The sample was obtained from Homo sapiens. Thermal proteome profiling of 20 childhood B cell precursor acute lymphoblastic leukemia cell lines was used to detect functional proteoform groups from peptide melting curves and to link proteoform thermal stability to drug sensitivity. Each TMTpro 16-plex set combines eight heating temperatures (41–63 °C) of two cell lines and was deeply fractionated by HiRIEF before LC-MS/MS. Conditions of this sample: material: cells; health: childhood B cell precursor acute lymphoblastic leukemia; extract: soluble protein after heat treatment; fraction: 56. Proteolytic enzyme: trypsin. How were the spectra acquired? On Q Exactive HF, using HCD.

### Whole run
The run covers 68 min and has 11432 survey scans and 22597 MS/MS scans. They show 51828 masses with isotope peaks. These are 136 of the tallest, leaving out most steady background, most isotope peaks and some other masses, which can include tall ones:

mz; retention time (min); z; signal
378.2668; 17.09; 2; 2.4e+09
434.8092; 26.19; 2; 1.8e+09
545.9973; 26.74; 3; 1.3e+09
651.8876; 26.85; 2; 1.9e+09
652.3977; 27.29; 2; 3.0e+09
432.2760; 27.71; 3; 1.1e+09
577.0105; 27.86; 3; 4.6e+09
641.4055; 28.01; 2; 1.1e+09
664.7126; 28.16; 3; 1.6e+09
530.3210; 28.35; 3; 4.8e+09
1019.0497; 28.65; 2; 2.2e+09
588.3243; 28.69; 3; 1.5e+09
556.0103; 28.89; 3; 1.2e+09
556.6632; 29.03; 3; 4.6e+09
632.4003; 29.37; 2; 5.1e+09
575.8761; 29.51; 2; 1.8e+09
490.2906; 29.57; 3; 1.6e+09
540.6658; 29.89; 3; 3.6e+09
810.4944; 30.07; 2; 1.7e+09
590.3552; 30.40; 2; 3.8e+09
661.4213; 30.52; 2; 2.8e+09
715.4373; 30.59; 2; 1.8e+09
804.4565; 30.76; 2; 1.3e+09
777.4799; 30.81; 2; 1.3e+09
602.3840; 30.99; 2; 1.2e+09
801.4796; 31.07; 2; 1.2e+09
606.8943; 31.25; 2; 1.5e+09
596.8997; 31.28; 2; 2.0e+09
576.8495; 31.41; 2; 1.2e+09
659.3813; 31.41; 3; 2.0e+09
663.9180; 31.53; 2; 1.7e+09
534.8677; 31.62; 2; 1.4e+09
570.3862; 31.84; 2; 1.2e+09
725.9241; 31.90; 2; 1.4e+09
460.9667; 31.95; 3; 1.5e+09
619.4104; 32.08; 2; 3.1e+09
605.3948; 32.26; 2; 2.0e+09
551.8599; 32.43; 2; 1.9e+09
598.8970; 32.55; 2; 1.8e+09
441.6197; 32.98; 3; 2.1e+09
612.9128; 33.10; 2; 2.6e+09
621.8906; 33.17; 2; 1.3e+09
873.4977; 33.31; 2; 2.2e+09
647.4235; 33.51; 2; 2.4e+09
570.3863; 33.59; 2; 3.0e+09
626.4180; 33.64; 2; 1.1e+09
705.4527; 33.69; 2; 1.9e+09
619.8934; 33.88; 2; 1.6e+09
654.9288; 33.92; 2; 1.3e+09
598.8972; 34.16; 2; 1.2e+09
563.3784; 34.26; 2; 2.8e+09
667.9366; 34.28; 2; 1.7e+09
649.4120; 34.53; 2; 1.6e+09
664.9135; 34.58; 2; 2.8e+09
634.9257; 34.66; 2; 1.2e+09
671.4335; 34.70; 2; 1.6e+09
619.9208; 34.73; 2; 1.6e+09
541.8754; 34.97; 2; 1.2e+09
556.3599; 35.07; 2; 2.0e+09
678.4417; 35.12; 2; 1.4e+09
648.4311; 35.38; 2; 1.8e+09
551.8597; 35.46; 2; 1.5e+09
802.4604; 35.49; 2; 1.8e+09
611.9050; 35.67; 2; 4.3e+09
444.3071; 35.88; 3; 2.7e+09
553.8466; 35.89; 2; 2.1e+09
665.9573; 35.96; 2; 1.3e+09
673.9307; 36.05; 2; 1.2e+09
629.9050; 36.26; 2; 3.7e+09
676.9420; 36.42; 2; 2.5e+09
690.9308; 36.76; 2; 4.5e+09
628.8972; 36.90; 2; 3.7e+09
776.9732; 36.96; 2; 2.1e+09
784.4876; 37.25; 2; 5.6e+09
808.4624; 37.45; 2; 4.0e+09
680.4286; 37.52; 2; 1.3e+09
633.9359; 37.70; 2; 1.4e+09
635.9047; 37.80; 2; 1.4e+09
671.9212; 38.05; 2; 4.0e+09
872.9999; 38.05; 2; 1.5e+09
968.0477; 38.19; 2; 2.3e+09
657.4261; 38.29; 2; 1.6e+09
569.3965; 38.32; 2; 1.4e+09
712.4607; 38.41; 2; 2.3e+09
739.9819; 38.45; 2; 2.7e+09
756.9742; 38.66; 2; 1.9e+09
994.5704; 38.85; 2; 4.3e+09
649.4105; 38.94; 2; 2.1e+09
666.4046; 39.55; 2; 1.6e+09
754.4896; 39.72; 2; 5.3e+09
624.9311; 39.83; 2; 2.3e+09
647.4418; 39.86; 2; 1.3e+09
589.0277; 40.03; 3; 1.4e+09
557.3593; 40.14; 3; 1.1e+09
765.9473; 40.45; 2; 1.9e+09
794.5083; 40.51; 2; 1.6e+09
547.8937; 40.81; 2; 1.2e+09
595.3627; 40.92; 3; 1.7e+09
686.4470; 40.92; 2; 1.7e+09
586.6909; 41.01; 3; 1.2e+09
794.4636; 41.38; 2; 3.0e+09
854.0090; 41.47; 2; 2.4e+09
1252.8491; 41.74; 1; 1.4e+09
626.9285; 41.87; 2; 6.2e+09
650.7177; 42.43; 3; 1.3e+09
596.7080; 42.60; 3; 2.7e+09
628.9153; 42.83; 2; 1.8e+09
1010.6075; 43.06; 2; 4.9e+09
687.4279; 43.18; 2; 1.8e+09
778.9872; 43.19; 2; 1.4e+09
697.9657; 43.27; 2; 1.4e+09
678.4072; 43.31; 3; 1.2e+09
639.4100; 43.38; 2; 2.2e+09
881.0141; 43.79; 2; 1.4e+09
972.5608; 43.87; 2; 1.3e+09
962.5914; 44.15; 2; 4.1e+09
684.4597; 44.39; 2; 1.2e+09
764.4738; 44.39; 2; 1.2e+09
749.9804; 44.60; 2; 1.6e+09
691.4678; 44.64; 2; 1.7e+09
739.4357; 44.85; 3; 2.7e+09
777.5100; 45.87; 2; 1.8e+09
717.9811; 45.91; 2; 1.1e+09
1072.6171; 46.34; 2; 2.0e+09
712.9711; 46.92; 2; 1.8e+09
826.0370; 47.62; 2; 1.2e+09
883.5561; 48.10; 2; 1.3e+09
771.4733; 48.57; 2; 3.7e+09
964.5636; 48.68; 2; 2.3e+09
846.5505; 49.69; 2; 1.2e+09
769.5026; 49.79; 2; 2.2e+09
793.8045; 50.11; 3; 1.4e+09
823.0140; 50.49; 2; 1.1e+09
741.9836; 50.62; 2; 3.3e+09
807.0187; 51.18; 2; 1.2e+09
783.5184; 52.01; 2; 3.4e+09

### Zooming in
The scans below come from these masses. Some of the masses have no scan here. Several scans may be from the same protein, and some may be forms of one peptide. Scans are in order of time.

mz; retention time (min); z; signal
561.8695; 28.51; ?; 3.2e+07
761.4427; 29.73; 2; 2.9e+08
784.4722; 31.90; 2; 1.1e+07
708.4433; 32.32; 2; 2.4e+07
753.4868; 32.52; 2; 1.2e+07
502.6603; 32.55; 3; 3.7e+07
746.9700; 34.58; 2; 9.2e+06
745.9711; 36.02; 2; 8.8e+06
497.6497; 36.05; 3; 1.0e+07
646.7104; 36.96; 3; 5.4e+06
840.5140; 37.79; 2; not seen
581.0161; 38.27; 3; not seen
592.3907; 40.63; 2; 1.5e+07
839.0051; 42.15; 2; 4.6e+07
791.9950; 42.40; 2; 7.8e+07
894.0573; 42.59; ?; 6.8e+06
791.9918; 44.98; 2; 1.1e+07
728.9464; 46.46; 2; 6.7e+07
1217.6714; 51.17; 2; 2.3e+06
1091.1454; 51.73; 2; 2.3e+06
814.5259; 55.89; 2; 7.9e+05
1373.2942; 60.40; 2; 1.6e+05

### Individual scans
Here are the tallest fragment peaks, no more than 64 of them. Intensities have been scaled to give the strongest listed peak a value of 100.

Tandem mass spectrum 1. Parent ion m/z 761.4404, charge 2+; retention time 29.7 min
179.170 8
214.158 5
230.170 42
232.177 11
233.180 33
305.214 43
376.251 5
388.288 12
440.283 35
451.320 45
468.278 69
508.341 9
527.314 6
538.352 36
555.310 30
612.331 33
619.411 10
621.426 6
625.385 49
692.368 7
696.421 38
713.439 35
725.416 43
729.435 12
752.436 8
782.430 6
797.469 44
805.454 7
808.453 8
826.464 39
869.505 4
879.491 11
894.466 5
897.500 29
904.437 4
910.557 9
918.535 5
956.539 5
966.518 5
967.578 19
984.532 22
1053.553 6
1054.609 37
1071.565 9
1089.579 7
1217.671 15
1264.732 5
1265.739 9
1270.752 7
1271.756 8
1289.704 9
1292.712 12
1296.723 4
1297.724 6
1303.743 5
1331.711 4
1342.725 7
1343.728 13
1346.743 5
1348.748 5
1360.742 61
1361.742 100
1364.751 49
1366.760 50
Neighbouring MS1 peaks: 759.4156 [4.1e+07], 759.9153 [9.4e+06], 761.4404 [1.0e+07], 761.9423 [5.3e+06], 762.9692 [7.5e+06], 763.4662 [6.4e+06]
Match: (+304.21)-YSGLTASSK(+304.21)
ID confidence: 99%
Protein: Uncharacterized protein KIAA1143 (KIAA1143, Q96AT1)
Annotation: 451.320 y1, 538.352 y2, 625.385 y3, 696.421 y4, 797.469 y5, 910.557 y6, 967.578 y7, 1054.609 y8, 468.278 b1, 555.310 b2, 612.331 b3, 725.416 b4, 826.464 b5, 897.500 b6, 984.532 b7, 1071.565 b8, 808.453 b5-H2O, 879.491 b6-H2O, 966.518 b7-H2O, 1053.553 b8-H2O, 440.283 a1, 527.314 a2, 869.505 a6, 956.539 a7, 752.436 parent-H2O(2+), 305.214 cleaved tag

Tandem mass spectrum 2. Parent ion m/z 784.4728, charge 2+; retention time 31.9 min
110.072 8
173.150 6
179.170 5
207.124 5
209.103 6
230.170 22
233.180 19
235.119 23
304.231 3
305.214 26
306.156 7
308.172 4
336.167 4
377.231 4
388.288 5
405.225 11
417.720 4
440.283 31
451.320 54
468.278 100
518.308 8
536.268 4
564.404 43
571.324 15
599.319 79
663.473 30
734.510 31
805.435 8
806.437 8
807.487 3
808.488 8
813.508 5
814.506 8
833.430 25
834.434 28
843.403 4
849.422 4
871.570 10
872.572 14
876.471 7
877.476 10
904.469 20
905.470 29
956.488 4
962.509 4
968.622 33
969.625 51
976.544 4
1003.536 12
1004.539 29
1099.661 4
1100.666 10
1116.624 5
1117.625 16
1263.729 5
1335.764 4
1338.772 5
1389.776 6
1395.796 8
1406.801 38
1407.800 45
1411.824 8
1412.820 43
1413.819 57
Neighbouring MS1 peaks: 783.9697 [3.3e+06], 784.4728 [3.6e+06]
Match: (+304.21)-YMPHAVLK(+304.21) picked at isotope +1
ID confidence: 99%
Protein: Pre-mRNA-processing-splicing factor 8 (PRPF8, Q6P2Q9)
Annotation: 451.320 y1, 564.404 y2, 663.473 y3, 734.510 y4, 871.570 y5, 968.622 y6, 1099.661 y7, 468.278 b1, 599.319 b2, 833.430 b4, 904.469 b5, 1003.536 b6, 1116.624 b7, 440.283 a1, 571.324 a2, 805.435 a4, 876.471 a5, 207.124 internal-PH-CO, 209.103 internal-HA, 235.119 internal-PH, 306.156 internal-PHA, 308.172 internal-HAV, 405.225 internal-PHAV, 518.308 internal-PHAVL, 110.072 immonium H, 305.214 cleaved tag, 806.437 a4 13C, 834.434 b4 13C, 872.572 y5 13C, 877.476 a5 13C, 905.470 b5 13C, 969.625 y6 13C, 1004.539 b6 13C, 1100.666 y7 13C, 1117.625 b7 13C

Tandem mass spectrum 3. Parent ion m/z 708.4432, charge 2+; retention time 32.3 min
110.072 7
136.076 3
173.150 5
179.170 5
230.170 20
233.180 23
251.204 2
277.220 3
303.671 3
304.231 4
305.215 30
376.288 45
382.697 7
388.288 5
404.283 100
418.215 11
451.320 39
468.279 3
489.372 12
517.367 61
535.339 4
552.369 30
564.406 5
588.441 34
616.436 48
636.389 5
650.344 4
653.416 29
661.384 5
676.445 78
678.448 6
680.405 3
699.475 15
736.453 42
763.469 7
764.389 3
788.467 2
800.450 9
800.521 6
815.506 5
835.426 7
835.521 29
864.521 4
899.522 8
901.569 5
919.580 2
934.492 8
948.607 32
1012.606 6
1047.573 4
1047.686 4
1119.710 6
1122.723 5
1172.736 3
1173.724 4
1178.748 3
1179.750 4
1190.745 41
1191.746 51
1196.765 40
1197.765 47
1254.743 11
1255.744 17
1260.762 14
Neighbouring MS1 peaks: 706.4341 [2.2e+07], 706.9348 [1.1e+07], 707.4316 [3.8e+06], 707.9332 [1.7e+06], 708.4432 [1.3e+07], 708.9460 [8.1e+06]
Match: (+304.21)-VIVM(+15.99)TTK(+304.21)
ID confidence: 99%
Protein: Tyrosine-protein phosphatase non-receptor type 11 (PTPN11, Q06124)
Annotation: 451.320 y1, 552.369 y2, 653.416 y3, 800.450 y4, 899.522 y5, 1012.606 y6, 404.283 b1, 517.367 b2, 616.436 b3, 763.469 b4, 864.521 b5, 535.339 y2-NH3, 636.389 y3-NH3, 736.453 y4-CH4SO, 835.521 y5-CH4SO, 948.607 y6-CH4SO, 699.475 b4-CH4SO, 800.521 b5-CH4SO, 901.569 b6-CH4SO, 376.288 a1, 489.372 a2, 588.441 a3, 676.445 parent-CH4SO(2+), 305.215 cleaved tag

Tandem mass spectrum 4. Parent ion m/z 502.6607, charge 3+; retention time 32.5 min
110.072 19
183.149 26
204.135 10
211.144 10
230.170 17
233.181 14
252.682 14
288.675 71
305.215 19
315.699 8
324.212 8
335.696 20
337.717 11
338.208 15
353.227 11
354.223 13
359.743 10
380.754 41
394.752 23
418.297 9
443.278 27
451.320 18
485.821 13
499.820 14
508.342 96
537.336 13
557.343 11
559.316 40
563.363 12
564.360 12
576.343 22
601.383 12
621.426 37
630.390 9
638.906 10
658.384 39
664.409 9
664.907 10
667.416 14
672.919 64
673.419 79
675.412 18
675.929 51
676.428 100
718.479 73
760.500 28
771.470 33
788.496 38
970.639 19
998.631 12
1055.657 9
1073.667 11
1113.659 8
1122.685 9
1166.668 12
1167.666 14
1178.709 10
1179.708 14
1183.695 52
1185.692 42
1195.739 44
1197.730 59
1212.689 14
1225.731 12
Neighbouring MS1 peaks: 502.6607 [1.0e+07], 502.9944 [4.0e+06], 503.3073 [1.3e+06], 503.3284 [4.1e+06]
Match: (+304.21)-RDVLPLGK(+304.21)
ID confidence: 99%
Protein: Mini-chromosome maintenance complex-binding protein (MCMBP, Q9BTE3)
Annotation: 451.320 y1, 508.342 y2, 621.426 y3, 718.479 y4, 359.743 y4(2+), 576.343 b2, 288.675 b2(2+), 675.412 b3, 338.208 b3(2+), 788.496 b4, 394.752 b4(2+), 443.278 b5(2+), 998.631 b6, 499.820 b6(2+), 1055.657 b7, 559.316 b2-NH3, 658.384 b3-NH3, 771.470 b4-NH3, 760.500 a4, 970.639 a6, 305.215 cleaved tag

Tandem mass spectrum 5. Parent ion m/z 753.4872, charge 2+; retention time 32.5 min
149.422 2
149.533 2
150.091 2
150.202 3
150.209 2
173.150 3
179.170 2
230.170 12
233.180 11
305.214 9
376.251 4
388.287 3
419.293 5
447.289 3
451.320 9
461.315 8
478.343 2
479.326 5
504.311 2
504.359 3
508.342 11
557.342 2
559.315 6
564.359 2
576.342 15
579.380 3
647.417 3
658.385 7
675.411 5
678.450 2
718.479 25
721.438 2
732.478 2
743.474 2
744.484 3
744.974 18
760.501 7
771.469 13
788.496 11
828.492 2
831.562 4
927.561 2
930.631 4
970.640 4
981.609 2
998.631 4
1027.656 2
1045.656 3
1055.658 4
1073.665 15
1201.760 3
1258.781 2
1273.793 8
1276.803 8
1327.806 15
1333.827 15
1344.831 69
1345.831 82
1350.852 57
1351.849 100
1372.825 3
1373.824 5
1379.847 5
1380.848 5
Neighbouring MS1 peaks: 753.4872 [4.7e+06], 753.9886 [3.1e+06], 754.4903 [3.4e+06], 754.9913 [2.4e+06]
Same neutral mass as scan 4, in a different charge state and at about the same time. The peaks in common include scan 4's b2, b3, b4, b6, b7, y1, y2 and y4.
Match: (+304.21)-RDVLPLGK(+304.21)
ID confidence: 99%
Protein: Mini-chromosome maintenance complex-binding protein (MCMBP, Q9BTE3)
Annotation: 451.320 y1, 508.342 y2, 718.479 y4, 831.562 y5, 930.631 y6, 1045.656 y7, 461.315 b1, 576.342 b2, 675.411 b3, 788.496 b4, 998.631 b6, 1055.658 b7, 1027.656 y7-H2O, 559.315 b2-NH3, 658.385 b3-NH3, 771.469 b4-NH3, 981.609 b6-NH3, 647.417 a3, 760.501 a4, 970.640 a6, 744.484 parent-H2O(2+), 744.974 parent-NH3(2+), 305.214 cleaved tag

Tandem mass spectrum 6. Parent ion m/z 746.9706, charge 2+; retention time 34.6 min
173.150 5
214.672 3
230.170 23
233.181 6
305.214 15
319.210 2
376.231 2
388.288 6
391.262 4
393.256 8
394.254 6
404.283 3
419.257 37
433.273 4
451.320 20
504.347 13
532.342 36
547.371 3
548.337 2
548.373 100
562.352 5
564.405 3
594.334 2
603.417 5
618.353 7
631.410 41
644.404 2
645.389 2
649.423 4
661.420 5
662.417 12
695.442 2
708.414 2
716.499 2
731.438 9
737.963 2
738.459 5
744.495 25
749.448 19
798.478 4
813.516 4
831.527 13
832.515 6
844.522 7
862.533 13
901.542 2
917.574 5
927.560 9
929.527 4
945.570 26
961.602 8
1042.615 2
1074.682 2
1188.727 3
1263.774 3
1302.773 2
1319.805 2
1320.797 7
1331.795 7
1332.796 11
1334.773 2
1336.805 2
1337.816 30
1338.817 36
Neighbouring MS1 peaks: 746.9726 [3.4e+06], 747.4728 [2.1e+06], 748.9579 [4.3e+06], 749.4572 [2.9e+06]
Match: (+304.21)-NIVLSNPK(+304.21)
ID confidence: 99%
Protein: Enoyl-CoA hydratase domain-containing protein 3, mitochondrial (ECHDC3, Q96DC8)
Annotation: 451.320 y1, 548.373 y2, 662.417 y3, 749.448 y4, 862.533 y5, 961.602 y6, 1074.682 y7, 419.257 b1, 532.342 b2, 631.410 b3, 744.495 b4, 831.527 b5, 945.570 b6, 1042.615 b7, 644.404 y3-H2O, 645.389 y3-NH3, 731.438 y4-H2O, 844.522 y5-H2O, 813.516 b5-H2O, 927.560 b6-H2O, 391.262 a1, 504.347 a2, 603.417 a3, 716.499 a4, 917.574 a6, 737.963 parent-H2O(2+), 738.459 parent-NH3(2+), 305.214 cleaved tag

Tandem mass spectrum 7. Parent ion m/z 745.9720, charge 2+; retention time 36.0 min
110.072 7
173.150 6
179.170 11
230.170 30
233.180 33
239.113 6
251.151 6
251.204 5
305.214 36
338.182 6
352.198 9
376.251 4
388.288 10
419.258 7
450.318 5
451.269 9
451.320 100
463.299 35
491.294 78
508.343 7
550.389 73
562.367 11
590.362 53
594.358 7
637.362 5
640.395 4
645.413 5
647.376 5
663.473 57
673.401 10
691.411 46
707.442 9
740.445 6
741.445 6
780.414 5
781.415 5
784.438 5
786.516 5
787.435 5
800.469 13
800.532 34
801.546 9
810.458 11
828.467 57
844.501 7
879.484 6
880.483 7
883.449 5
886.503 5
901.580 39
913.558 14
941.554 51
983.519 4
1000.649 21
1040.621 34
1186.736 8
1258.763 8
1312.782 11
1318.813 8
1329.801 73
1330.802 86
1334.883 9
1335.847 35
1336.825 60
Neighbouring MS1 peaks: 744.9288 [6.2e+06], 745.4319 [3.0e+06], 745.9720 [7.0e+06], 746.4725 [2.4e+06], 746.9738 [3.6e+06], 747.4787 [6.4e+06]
Match: (+304.21)-WVTHLVK(+304.21)
ID confidence: 99%
Protein: Rho-associated protein kinase 1 (ROCK1, Q13464)
Annotation: 451.320 y1, 550.389 y2, 663.473 y3, 800.532 y4, 901.580 y5, 1000.649 y6, 491.294 b1, 590.362 b2, 691.411 b3, 828.467 b4, 941.554 b5, 1040.621 b6, 673.401 b3-H2O, 810.458 b4-H2O, 463.299 a1, 562.367 a2, 800.469 a4, 913.558 a5, 239.113 internal-TH, 251.151 internal-HL, 338.182 internal-VTH, 352.198 internal-THL, 451.269 internal-VTHL, 110.072 immonium H, 305.214 cleaved tag

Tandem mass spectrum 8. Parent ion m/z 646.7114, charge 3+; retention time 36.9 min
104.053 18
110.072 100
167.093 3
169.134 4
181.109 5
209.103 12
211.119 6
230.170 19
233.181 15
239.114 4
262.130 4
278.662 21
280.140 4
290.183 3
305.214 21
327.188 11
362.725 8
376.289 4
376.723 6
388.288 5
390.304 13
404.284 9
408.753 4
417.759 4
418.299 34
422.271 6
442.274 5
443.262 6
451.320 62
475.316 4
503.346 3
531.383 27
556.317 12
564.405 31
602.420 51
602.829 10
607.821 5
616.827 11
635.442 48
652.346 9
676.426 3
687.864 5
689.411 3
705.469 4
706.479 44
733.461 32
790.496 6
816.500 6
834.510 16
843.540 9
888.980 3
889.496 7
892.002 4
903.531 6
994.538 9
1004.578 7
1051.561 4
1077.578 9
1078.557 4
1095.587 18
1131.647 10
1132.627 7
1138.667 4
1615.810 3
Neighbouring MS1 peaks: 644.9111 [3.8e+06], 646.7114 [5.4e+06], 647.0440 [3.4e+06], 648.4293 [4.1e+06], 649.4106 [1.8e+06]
Match: (+304.21)-IIAMTC(+57.02)THAALK(+304.21)
ID confidence: 99%
Protein: RNA helicase aquarius (AQR, O60306)
Annotation: 451.320 y1, 564.405 y2, 635.442 y3, 706.479 y4, 843.540 y5, 422.271 y5(2+), 418.299 b1, 531.383 b2, 602.420 b3, 733.461 b4, 834.510 b5, 994.538 b6, 1095.587 b7, 616.827 b8(2+), 652.346 b9(2+), 687.864 b10(2+), 816.500 b5-H2O, 1077.578 b7-H2O, 607.821 b8-H2O(2+), 390.304 a1, 705.469 a4, 181.109 internal-HA-CO, 209.103 internal-HA, 211.119 internal-TH-CO, 239.114 internal-TH, 280.140 internal-HAA, 104.053 immonium M, 110.072 immonium H, 305.214 cleaved tag

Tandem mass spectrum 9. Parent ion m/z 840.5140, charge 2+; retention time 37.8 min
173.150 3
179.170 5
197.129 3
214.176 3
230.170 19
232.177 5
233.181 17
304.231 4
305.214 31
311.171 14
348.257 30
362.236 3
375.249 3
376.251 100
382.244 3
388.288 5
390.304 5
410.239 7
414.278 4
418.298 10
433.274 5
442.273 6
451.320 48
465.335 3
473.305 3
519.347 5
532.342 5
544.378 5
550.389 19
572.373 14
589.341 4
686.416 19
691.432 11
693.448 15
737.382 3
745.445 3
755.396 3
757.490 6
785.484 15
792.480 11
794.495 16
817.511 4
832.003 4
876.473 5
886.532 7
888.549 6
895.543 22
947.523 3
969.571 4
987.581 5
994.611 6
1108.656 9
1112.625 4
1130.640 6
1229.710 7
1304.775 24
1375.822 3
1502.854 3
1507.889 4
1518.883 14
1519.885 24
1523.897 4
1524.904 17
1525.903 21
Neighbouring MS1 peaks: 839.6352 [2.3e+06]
Match: (+304.21)-ITIGQAPTE(+14.02)K(+304.21)
ID confidence: 40%
Could also be: another sequence or form (60%)
Protein: C-1-tetrahydrofolate synthase, cytoplasmic (MTHFD1, P11586), if the peptide is right
Annotation: 451.320 y1, 792.480 y4, 418.298 b1, 519.347 b2, 817.511 b5, 888.549 b6, 1229.710 b9, 390.304 a1, 832.003 parent-NH3(2+), 305.214 cleaved tag

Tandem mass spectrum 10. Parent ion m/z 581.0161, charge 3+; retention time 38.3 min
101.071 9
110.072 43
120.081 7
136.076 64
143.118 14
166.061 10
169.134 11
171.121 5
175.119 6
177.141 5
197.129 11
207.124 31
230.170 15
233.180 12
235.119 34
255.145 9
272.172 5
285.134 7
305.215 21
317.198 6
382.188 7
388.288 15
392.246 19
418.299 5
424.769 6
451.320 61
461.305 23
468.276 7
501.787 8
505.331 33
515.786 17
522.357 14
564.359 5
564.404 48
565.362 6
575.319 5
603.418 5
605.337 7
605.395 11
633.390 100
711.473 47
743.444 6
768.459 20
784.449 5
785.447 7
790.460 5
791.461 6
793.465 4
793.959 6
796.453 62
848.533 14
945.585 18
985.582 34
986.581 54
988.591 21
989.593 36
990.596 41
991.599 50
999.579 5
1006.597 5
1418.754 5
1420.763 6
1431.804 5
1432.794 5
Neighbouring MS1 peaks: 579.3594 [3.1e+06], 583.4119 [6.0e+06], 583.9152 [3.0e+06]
Match: (+304.21)-SLQYPHFLK(+304.21)
ID confidence: 99%
Protein: Phosphofurin acidic cluster sorting protein 1 (PACS1, Q6VY07) (or a close relative)
Annotation: 451.320 y1, 564.404 y2, 711.473 y3, 848.533 y4, 424.769 y4(2+), 945.585 y5, 392.246 b1, 505.331 b2, 633.390 b3, 796.453 b4, 515.786 b6(2+), 605.395 a3, 768.459 a4, 207.124 internal-PH-CO, 235.119 internal-PH, 285.134 internal-HF, 382.188 internal-PHF, 101.071 immonium Q, 110.072 immonium H, 120.081 immonium F, 136.076 immonium Y, 305.215 cleaved tag

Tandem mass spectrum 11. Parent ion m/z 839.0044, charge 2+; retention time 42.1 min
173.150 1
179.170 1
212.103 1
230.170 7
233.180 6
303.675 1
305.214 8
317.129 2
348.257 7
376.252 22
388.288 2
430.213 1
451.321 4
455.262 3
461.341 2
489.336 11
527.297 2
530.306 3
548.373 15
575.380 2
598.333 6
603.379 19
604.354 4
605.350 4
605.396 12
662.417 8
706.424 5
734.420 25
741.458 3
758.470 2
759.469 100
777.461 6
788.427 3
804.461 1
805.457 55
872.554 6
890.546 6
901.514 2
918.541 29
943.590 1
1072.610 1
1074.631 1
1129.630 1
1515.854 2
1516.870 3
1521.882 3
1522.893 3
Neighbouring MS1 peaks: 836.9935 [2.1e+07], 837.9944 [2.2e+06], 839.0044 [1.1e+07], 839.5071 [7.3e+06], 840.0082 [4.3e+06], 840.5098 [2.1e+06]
Match: (+304.21)-ALNMAIPGGPK(+304.21)
ID confidence: 99%
Protein: Pre-mRNA-processing-splicing factor 8 (PRPF8, Q6P2Q9)
Annotation: 451.321 y1, 548.373 y2, 605.396 y3, 662.417 y4, 759.469 y5, 872.554 y6, 943.590 y7, 1074.631 y8, 376.252 b1, 489.336 b2, 603.379 b3, 734.420 b4, 805.457 b5, 918.541 b6, 1072.610 b8, 1129.630 b9, 788.427 b5-NH3, 901.514 b6-NH3, 348.257 a1, 461.341 a2, 575.380 a3, 706.424 a4, 777.461 a5, 890.546 a6, 212.103 internal-PGG, 317.129 internal-NMA, 430.213 internal-LNMA, 305.214 cleaved tag

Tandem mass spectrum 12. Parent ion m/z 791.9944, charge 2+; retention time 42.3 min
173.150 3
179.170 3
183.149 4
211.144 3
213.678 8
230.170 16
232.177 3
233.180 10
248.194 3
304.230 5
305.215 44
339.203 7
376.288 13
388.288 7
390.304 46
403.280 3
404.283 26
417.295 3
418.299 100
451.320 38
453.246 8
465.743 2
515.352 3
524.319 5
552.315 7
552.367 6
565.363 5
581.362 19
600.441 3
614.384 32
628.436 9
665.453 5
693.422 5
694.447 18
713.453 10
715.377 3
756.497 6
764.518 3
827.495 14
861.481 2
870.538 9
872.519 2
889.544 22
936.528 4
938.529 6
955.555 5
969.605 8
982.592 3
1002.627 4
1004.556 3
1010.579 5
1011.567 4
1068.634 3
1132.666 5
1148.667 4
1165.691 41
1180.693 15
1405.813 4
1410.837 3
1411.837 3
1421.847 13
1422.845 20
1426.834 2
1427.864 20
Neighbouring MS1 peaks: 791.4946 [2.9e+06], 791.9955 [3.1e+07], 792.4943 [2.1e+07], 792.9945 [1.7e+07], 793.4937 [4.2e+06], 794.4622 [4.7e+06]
Match: (+304.21)-LYLPVQNK(+304.21)
ID confidence: 95%
Protein: Cilia- and flagella-associated protein 20 (CFAP20, Q9Y6A4)
Annotation: 451.320 y1, 565.363 y2, 693.422 y3, 889.544 y5, 1002.627 y6, 1165.691 y7, 418.299 b1, 581.362 b2, 694.447 b3, 1132.666 b7, 872.519 y5-NH3, 1148.667 y7-NH3, 390.304 a1, 183.149 internal-LP-CO, 211.144 internal-LP, 305.215 cleaved tag

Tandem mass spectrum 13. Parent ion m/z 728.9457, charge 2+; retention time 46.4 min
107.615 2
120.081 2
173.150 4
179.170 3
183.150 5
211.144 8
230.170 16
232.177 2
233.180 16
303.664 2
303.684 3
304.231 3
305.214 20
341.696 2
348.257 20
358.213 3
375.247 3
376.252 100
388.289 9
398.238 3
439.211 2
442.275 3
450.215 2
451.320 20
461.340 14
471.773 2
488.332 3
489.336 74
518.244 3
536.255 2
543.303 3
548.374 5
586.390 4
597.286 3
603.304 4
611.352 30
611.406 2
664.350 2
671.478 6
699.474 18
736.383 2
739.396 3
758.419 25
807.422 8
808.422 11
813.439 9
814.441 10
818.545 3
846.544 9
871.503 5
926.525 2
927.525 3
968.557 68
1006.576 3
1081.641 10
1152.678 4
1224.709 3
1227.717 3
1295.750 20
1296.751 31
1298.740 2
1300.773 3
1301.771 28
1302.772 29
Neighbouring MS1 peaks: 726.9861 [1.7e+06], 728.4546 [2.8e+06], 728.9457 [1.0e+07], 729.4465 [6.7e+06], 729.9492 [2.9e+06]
Match: (+304.21)-ALPLFC(+57.02)K(+304.21)
ID confidence: 99%
Protein: Ubiquitin-protein ligase E3A (UBE3A, Q05086)
Annotation: 451.320 y1, 611.352 y2, 758.419 y3, 871.503 y4, 968.557 y5, 1081.641 y6, 376.252 b1, 489.336 b2, 586.390 b3, 699.474 b4, 846.544 b5, 1006.576 b6, 348.257 a1, 461.340 a2, 671.478 a4, 818.545 a5, 183.150 internal-LP-CO, 211.144 internal-LP, 358.213 internal-PLF, 518.244 internal-PLFC(+57.02), 120.081 immonium F, 305.214 cleaved tag

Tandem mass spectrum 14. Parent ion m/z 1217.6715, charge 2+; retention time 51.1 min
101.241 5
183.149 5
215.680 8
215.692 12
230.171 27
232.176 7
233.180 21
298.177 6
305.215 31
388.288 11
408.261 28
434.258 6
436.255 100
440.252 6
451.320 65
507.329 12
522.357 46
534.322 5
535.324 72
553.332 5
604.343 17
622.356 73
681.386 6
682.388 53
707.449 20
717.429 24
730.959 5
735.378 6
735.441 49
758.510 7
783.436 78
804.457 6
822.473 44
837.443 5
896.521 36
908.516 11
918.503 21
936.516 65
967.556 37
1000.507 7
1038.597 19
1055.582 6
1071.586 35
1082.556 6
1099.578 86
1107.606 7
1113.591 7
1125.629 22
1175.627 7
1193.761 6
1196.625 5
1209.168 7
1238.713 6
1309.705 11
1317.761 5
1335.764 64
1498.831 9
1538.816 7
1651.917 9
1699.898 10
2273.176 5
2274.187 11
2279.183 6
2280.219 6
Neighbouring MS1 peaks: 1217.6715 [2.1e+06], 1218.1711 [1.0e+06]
Match: (+304.21)-MVSISNYPLSAALTC(+57.02)AK(+304.21)
ID confidence: 99%
Protein: Ribosomal RNA small subunit methyltransferase NEP1 (EMG1, Q92979)
Annotation: 451.320 y1, 522.357 y2, 682.388 y3, 783.436 y4, 896.521 y5, 967.556 y6, 1038.597 y7, 1125.629 y8, 1238.713 y9, 1335.764 y10, 1498.831 y11, 1699.898 y13, 436.255 b1, 535.324 b2, 622.356 b3, 735.441 b4, 822.473 b5, 936.516 b6, 1099.578 b7, 1196.625 b8, 1309.705 b9, 1538.816 b12, 1651.917 b13, 1107.606 y8-H2O, 1317.761 y10-H2O, 604.343 b3-H2O, 717.429 b4-H2O, 804.457 b5-H2O, 918.503 b6-H2O, 1082.556 b7-NH3, 408.261 a1, 507.329 a2, 707.449 a4, 908.516 a6, 1071.586 a7, 1209.168 parent-NH3(2+), 298.177 internal-PLS, 440.252 internal-PLSAA, 553.332 internal-PLSAAL, 305.215 cleaved tag

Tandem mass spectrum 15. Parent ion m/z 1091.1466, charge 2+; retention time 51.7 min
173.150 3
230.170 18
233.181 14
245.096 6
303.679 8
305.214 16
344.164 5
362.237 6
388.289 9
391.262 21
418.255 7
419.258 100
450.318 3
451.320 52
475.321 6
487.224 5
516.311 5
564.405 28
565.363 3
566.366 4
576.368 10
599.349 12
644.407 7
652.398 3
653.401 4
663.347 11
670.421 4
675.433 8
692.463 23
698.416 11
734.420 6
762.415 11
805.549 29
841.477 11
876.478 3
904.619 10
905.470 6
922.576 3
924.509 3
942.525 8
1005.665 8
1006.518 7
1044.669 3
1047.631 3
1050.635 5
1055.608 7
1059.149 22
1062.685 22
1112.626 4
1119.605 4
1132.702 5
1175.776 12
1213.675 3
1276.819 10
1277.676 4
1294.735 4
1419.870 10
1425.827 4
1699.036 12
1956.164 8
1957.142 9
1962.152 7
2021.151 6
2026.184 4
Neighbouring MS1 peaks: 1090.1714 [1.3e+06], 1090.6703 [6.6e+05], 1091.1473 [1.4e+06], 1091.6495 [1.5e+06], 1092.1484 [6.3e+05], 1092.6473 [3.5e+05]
Match: (+304.21)-NPM(+15.99)VE(+14.02)TLGTVLQLK(+304.21)
ID confidence: 90%
Protein: Tyrosine-protein phosphatase non-receptor type 11 (PTPN11, Q06124)
Annotation: 451.320 y1, 564.405 y2, 692.463 y3, 805.549 y4, 904.619 y5, 1005.665 y6, 1062.685 y7, 1175.776 y8, 1276.819 y9, 1419.870 y10, 419.258 b1, 516.311 b2, 663.347 b3, 762.415 b4, 905.470 b5, 1006.518 b6, 1119.605 b7, 1277.676 b9, 675.433 y3-NH3, 1044.669 y7-H2O, 1699.036 y13-CH4SO, 599.349 b3-CH4SO, 698.416 b4-CH4SO, 841.477 b5-CH4SO, 942.525 b6-CH4SO, 1055.608 b7-CH4SO, 1112.626 b8-CH4SO, 1213.675 b9-CH4SO, 1425.827 b11-CH4SO, 391.262 a1, 734.420 a4, 1059.149 parent-CH4SO(2+), 245.096 internal-PM(+15.99), 344.164 internal-PM(+15.99)V, 487.224 internal-PM(+15.99)VE(+14.02), 305.214 cleaved tag

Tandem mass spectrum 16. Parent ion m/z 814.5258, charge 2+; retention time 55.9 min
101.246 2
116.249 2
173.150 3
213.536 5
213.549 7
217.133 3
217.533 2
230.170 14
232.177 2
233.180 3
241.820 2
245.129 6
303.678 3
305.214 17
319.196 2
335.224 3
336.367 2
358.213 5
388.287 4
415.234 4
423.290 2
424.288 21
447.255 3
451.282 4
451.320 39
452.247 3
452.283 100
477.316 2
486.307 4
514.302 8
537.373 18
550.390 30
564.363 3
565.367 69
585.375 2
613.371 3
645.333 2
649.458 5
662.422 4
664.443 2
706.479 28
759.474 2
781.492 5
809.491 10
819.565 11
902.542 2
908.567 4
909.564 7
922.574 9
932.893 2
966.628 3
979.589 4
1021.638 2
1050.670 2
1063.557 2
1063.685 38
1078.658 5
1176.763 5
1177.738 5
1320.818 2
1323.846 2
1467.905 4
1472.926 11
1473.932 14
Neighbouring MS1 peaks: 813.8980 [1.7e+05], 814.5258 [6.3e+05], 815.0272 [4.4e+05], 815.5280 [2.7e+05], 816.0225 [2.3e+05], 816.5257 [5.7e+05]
Match: (+304.21)-FIPFIGVVK(+304.21)
ID confidence: 99%
Protein: Phosphofurin acidic cluster sorting protein 1 (PACS1, Q6VY07)
Annotation: 451.320 y1, 550.390 y2, 649.458 y3, 706.479 y4, 819.565 y5, 966.628 y6, 1063.685 y7, 1176.763 y8, 452.283 b1, 565.367 b2, 662.422 b3, 809.491 b4, 922.574 b5, 979.589 b6, 1078.658 b7, 1177.738 b8, 424.288 a1, 537.373 a2, 781.492 a4, 1050.670 a7, 217.133 internal-PF-CO, 245.129 internal-PF, 358.213 internal-IPF, 415.234 internal-PFIG, 514.302 internal-PFIGV, 613.371 internal-PFIGVV, 305.214 cleaved tag

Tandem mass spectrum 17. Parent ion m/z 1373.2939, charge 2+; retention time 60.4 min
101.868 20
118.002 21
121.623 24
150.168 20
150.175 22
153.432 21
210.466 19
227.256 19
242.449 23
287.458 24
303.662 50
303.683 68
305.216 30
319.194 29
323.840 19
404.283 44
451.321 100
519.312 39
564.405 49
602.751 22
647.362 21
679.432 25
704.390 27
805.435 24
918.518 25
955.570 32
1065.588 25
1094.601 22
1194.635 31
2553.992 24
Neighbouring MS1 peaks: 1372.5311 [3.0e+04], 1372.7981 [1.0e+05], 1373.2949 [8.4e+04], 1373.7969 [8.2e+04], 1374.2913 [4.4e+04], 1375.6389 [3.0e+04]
Match: (+304.21)-VDQGTLFELILAANYLDIK(+304.21) picked at isotope +1
ID confidence: 98%
Protein: S-phase kinase-associated protein 1 (SKP1, P63208)
Annotation: 451.321 y1, 564.405 y2, 679.432 y3, 955.570 y5, 404.283 b1, 519.312 b2, 647.362 b3, 704.390 b4, 805.435 b5, 918.518 b6, 1065.588 b7, 1194.635 b8, 305.216 cleaved tag

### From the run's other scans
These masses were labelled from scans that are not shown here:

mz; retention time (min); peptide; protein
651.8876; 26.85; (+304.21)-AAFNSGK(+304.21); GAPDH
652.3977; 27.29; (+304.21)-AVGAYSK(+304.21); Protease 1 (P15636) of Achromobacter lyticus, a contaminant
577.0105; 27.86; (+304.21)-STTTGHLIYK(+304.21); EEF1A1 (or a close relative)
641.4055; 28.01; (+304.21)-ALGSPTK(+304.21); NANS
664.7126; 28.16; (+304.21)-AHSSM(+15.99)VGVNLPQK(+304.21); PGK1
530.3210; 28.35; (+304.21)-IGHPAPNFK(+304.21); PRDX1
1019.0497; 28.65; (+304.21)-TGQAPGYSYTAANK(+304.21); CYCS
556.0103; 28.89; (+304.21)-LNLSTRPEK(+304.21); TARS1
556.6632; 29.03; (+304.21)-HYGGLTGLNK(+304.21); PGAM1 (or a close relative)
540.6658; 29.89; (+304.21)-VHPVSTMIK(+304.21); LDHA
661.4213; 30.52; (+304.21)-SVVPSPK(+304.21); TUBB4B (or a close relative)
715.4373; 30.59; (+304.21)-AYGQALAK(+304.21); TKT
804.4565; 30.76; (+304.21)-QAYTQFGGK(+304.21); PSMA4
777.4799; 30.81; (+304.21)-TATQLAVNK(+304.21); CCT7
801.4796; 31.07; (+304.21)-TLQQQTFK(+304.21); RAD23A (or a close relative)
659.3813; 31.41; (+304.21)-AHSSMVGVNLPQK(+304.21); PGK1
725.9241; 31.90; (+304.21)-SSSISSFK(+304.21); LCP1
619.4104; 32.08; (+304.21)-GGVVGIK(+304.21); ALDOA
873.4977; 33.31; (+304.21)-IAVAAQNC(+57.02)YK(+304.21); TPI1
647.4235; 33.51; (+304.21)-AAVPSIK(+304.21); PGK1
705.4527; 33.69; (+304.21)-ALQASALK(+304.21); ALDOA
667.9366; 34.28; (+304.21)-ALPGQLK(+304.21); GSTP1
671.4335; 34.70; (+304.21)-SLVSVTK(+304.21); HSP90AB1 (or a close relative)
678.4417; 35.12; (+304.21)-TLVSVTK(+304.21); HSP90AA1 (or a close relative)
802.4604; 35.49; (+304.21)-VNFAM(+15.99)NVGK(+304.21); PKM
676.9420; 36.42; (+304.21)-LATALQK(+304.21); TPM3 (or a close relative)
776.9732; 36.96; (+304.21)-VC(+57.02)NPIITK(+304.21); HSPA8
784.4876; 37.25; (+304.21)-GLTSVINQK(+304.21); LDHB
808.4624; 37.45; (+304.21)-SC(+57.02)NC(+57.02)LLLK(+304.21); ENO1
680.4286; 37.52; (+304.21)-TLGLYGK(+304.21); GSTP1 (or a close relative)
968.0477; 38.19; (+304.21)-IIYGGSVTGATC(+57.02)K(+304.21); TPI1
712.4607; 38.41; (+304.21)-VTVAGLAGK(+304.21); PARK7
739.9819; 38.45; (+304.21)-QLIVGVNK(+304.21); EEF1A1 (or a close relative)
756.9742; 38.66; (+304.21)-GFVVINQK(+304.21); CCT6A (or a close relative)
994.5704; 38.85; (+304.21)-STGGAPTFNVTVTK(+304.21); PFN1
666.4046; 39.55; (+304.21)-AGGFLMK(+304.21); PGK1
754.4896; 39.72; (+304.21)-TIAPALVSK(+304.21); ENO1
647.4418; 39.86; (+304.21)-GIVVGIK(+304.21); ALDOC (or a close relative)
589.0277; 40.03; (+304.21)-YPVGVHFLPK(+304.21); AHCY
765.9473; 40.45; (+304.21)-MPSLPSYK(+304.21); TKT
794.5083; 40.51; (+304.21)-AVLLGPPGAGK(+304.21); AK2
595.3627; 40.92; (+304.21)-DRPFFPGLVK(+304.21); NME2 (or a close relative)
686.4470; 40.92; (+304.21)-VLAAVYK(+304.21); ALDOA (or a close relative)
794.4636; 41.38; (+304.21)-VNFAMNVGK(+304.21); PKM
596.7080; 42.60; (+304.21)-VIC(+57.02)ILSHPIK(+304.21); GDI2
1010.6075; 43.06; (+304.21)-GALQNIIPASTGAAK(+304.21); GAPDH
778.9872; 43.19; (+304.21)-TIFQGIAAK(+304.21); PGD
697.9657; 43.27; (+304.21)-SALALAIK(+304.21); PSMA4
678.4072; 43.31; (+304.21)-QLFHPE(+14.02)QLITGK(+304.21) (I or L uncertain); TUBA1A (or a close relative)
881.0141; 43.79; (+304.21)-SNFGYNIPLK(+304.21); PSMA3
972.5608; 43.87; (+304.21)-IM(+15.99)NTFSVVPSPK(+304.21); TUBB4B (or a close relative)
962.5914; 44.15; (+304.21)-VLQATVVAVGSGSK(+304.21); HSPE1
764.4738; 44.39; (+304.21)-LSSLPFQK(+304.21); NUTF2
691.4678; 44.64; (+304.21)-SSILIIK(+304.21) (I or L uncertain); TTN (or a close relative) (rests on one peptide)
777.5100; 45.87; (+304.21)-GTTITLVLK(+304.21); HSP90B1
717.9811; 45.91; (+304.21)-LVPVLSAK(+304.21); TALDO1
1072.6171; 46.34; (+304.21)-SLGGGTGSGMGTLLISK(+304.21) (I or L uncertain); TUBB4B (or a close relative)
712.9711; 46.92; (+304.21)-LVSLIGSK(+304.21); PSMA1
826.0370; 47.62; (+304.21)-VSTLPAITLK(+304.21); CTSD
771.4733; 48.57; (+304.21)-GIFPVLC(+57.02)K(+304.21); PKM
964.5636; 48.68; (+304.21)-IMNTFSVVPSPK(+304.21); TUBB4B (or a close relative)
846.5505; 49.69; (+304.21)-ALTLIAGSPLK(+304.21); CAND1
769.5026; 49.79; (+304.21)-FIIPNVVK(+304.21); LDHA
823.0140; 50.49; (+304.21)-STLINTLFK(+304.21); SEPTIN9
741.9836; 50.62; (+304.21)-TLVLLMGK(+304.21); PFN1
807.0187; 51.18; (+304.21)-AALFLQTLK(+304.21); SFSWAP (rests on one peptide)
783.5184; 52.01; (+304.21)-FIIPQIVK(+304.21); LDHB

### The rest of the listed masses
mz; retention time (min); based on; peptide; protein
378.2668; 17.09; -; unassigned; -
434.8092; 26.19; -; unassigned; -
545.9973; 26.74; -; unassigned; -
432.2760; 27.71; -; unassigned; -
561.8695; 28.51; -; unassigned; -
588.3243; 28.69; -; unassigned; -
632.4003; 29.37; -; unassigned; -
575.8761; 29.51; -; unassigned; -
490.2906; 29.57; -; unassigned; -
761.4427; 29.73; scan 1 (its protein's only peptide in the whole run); (+304.21)-YSGLTASSK(+304.21); KIAA1143 (rests on one peptide)
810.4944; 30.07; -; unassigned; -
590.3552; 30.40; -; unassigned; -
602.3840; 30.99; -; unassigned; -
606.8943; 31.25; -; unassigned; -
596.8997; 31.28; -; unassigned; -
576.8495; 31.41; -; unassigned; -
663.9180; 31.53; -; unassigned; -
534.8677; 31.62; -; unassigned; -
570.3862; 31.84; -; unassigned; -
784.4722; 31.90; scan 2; (+304.21)-YMPHAVLK(+304.21) picked at isotope +1; PRPF8
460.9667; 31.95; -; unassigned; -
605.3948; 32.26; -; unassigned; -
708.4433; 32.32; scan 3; (+304.21)-VIVM(+15.99)TTK(+304.21); PTPN11
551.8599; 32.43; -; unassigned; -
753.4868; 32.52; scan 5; (+304.21)-RDVLPLGK(+304.21); MCMBP
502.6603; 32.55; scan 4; (+304.21)-RDVLPLGK(+304.21); MCMBP
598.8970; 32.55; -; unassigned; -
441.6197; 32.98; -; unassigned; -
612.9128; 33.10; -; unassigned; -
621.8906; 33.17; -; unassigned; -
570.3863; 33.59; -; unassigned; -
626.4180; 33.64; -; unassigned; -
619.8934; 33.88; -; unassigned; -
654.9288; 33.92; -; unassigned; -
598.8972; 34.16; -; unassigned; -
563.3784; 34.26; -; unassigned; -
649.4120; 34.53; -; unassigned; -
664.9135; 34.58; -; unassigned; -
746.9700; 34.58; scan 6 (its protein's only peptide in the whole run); (+304.21)-NIVLSNPK(+304.21); ECHDC3 (rests on one peptide)
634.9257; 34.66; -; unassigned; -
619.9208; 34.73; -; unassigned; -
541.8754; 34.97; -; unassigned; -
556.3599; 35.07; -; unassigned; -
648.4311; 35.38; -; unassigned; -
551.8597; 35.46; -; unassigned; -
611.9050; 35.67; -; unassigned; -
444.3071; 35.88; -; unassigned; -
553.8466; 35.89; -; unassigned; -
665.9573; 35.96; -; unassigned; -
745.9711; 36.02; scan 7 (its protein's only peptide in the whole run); (+304.21)-WVTHLVK(+304.21); ROCK1 (rests on one peptide)
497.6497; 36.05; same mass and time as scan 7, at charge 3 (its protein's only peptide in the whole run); (+304.21)-WVTHLVK(+304.21); ROCK1 (rests on one peptide)
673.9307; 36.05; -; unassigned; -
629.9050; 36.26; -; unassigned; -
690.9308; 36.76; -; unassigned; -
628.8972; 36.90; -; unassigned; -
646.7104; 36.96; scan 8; (+304.21)-IIAMTC(+57.02)THAALK(+304.21); AQR
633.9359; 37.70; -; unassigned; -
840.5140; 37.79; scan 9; (+304.21)-ITIGQAPTE(+14.02)K(+304.21) (only a guess); MTHFD1, if the peptide is right
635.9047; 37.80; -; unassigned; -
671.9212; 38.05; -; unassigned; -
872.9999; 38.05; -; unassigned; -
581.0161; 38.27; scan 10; (+304.21)-SLQYPHFLK(+304.21); PACS1 (or a close relative)
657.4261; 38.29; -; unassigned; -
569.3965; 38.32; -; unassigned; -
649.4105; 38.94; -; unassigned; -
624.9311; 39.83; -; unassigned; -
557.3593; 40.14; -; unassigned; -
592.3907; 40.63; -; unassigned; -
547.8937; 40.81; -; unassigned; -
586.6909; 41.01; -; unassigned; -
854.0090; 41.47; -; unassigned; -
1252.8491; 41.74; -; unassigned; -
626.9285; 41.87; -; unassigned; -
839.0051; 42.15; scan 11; (+304.21)-ALNMAIPGGPK(+304.21); PRPF8
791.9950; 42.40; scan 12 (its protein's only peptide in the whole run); (+304.21)-LYLPVQNK(+304.21); CFAP20 (rests on one peptide)
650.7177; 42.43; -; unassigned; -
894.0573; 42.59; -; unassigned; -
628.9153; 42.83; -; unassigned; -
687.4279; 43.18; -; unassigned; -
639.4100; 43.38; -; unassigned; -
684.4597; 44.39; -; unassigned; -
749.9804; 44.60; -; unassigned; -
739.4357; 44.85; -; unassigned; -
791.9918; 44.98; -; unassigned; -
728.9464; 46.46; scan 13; (+304.21)-ALPLFC(+57.02)K(+304.21); UBE3A
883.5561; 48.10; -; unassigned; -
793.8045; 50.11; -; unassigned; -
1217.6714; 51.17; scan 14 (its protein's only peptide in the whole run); (+304.21)-MVSISNYPLSAALTC(+57.02)AK(+304.21); EMG1 (rests on one peptide)
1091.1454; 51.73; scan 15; (+304.21)-NPM(+15.99)VE(+14.02)TLGTVLQLK(+304.21); PTPN11
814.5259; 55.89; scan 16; (+304.21)-FIPFIGVVK(+304.21); PACS1
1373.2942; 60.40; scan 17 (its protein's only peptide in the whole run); (+304.21)-VDQGTLFELILAANYLDIK(+304.21) picked at isotope +1; SKP1 (rests on one peptide)

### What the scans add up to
- Scans 2 and 11: 2 peptides of Pre-mRNA-processing-splicing factor 8 (PRPF8, Q6P2Q9). These scans cover residues 94-101 and 268-278 of its 2335 residues.
- Scans 3 and 15: 2 peptides of Tyrosine-protein phosphatase non-receptor type 11 (PTPN11, Q06124). These scans cover residues 200-213 and 352-358 of its 593 residues.
- Scans 10 and 16: 2 peptides of Phosphofurin acidic cluster sorting protein 1 (PACS1, Q6VY07). These scans cover residues 176-184 and 745-753 of its 963 residues. 1 of the peptides could also come from a close relative.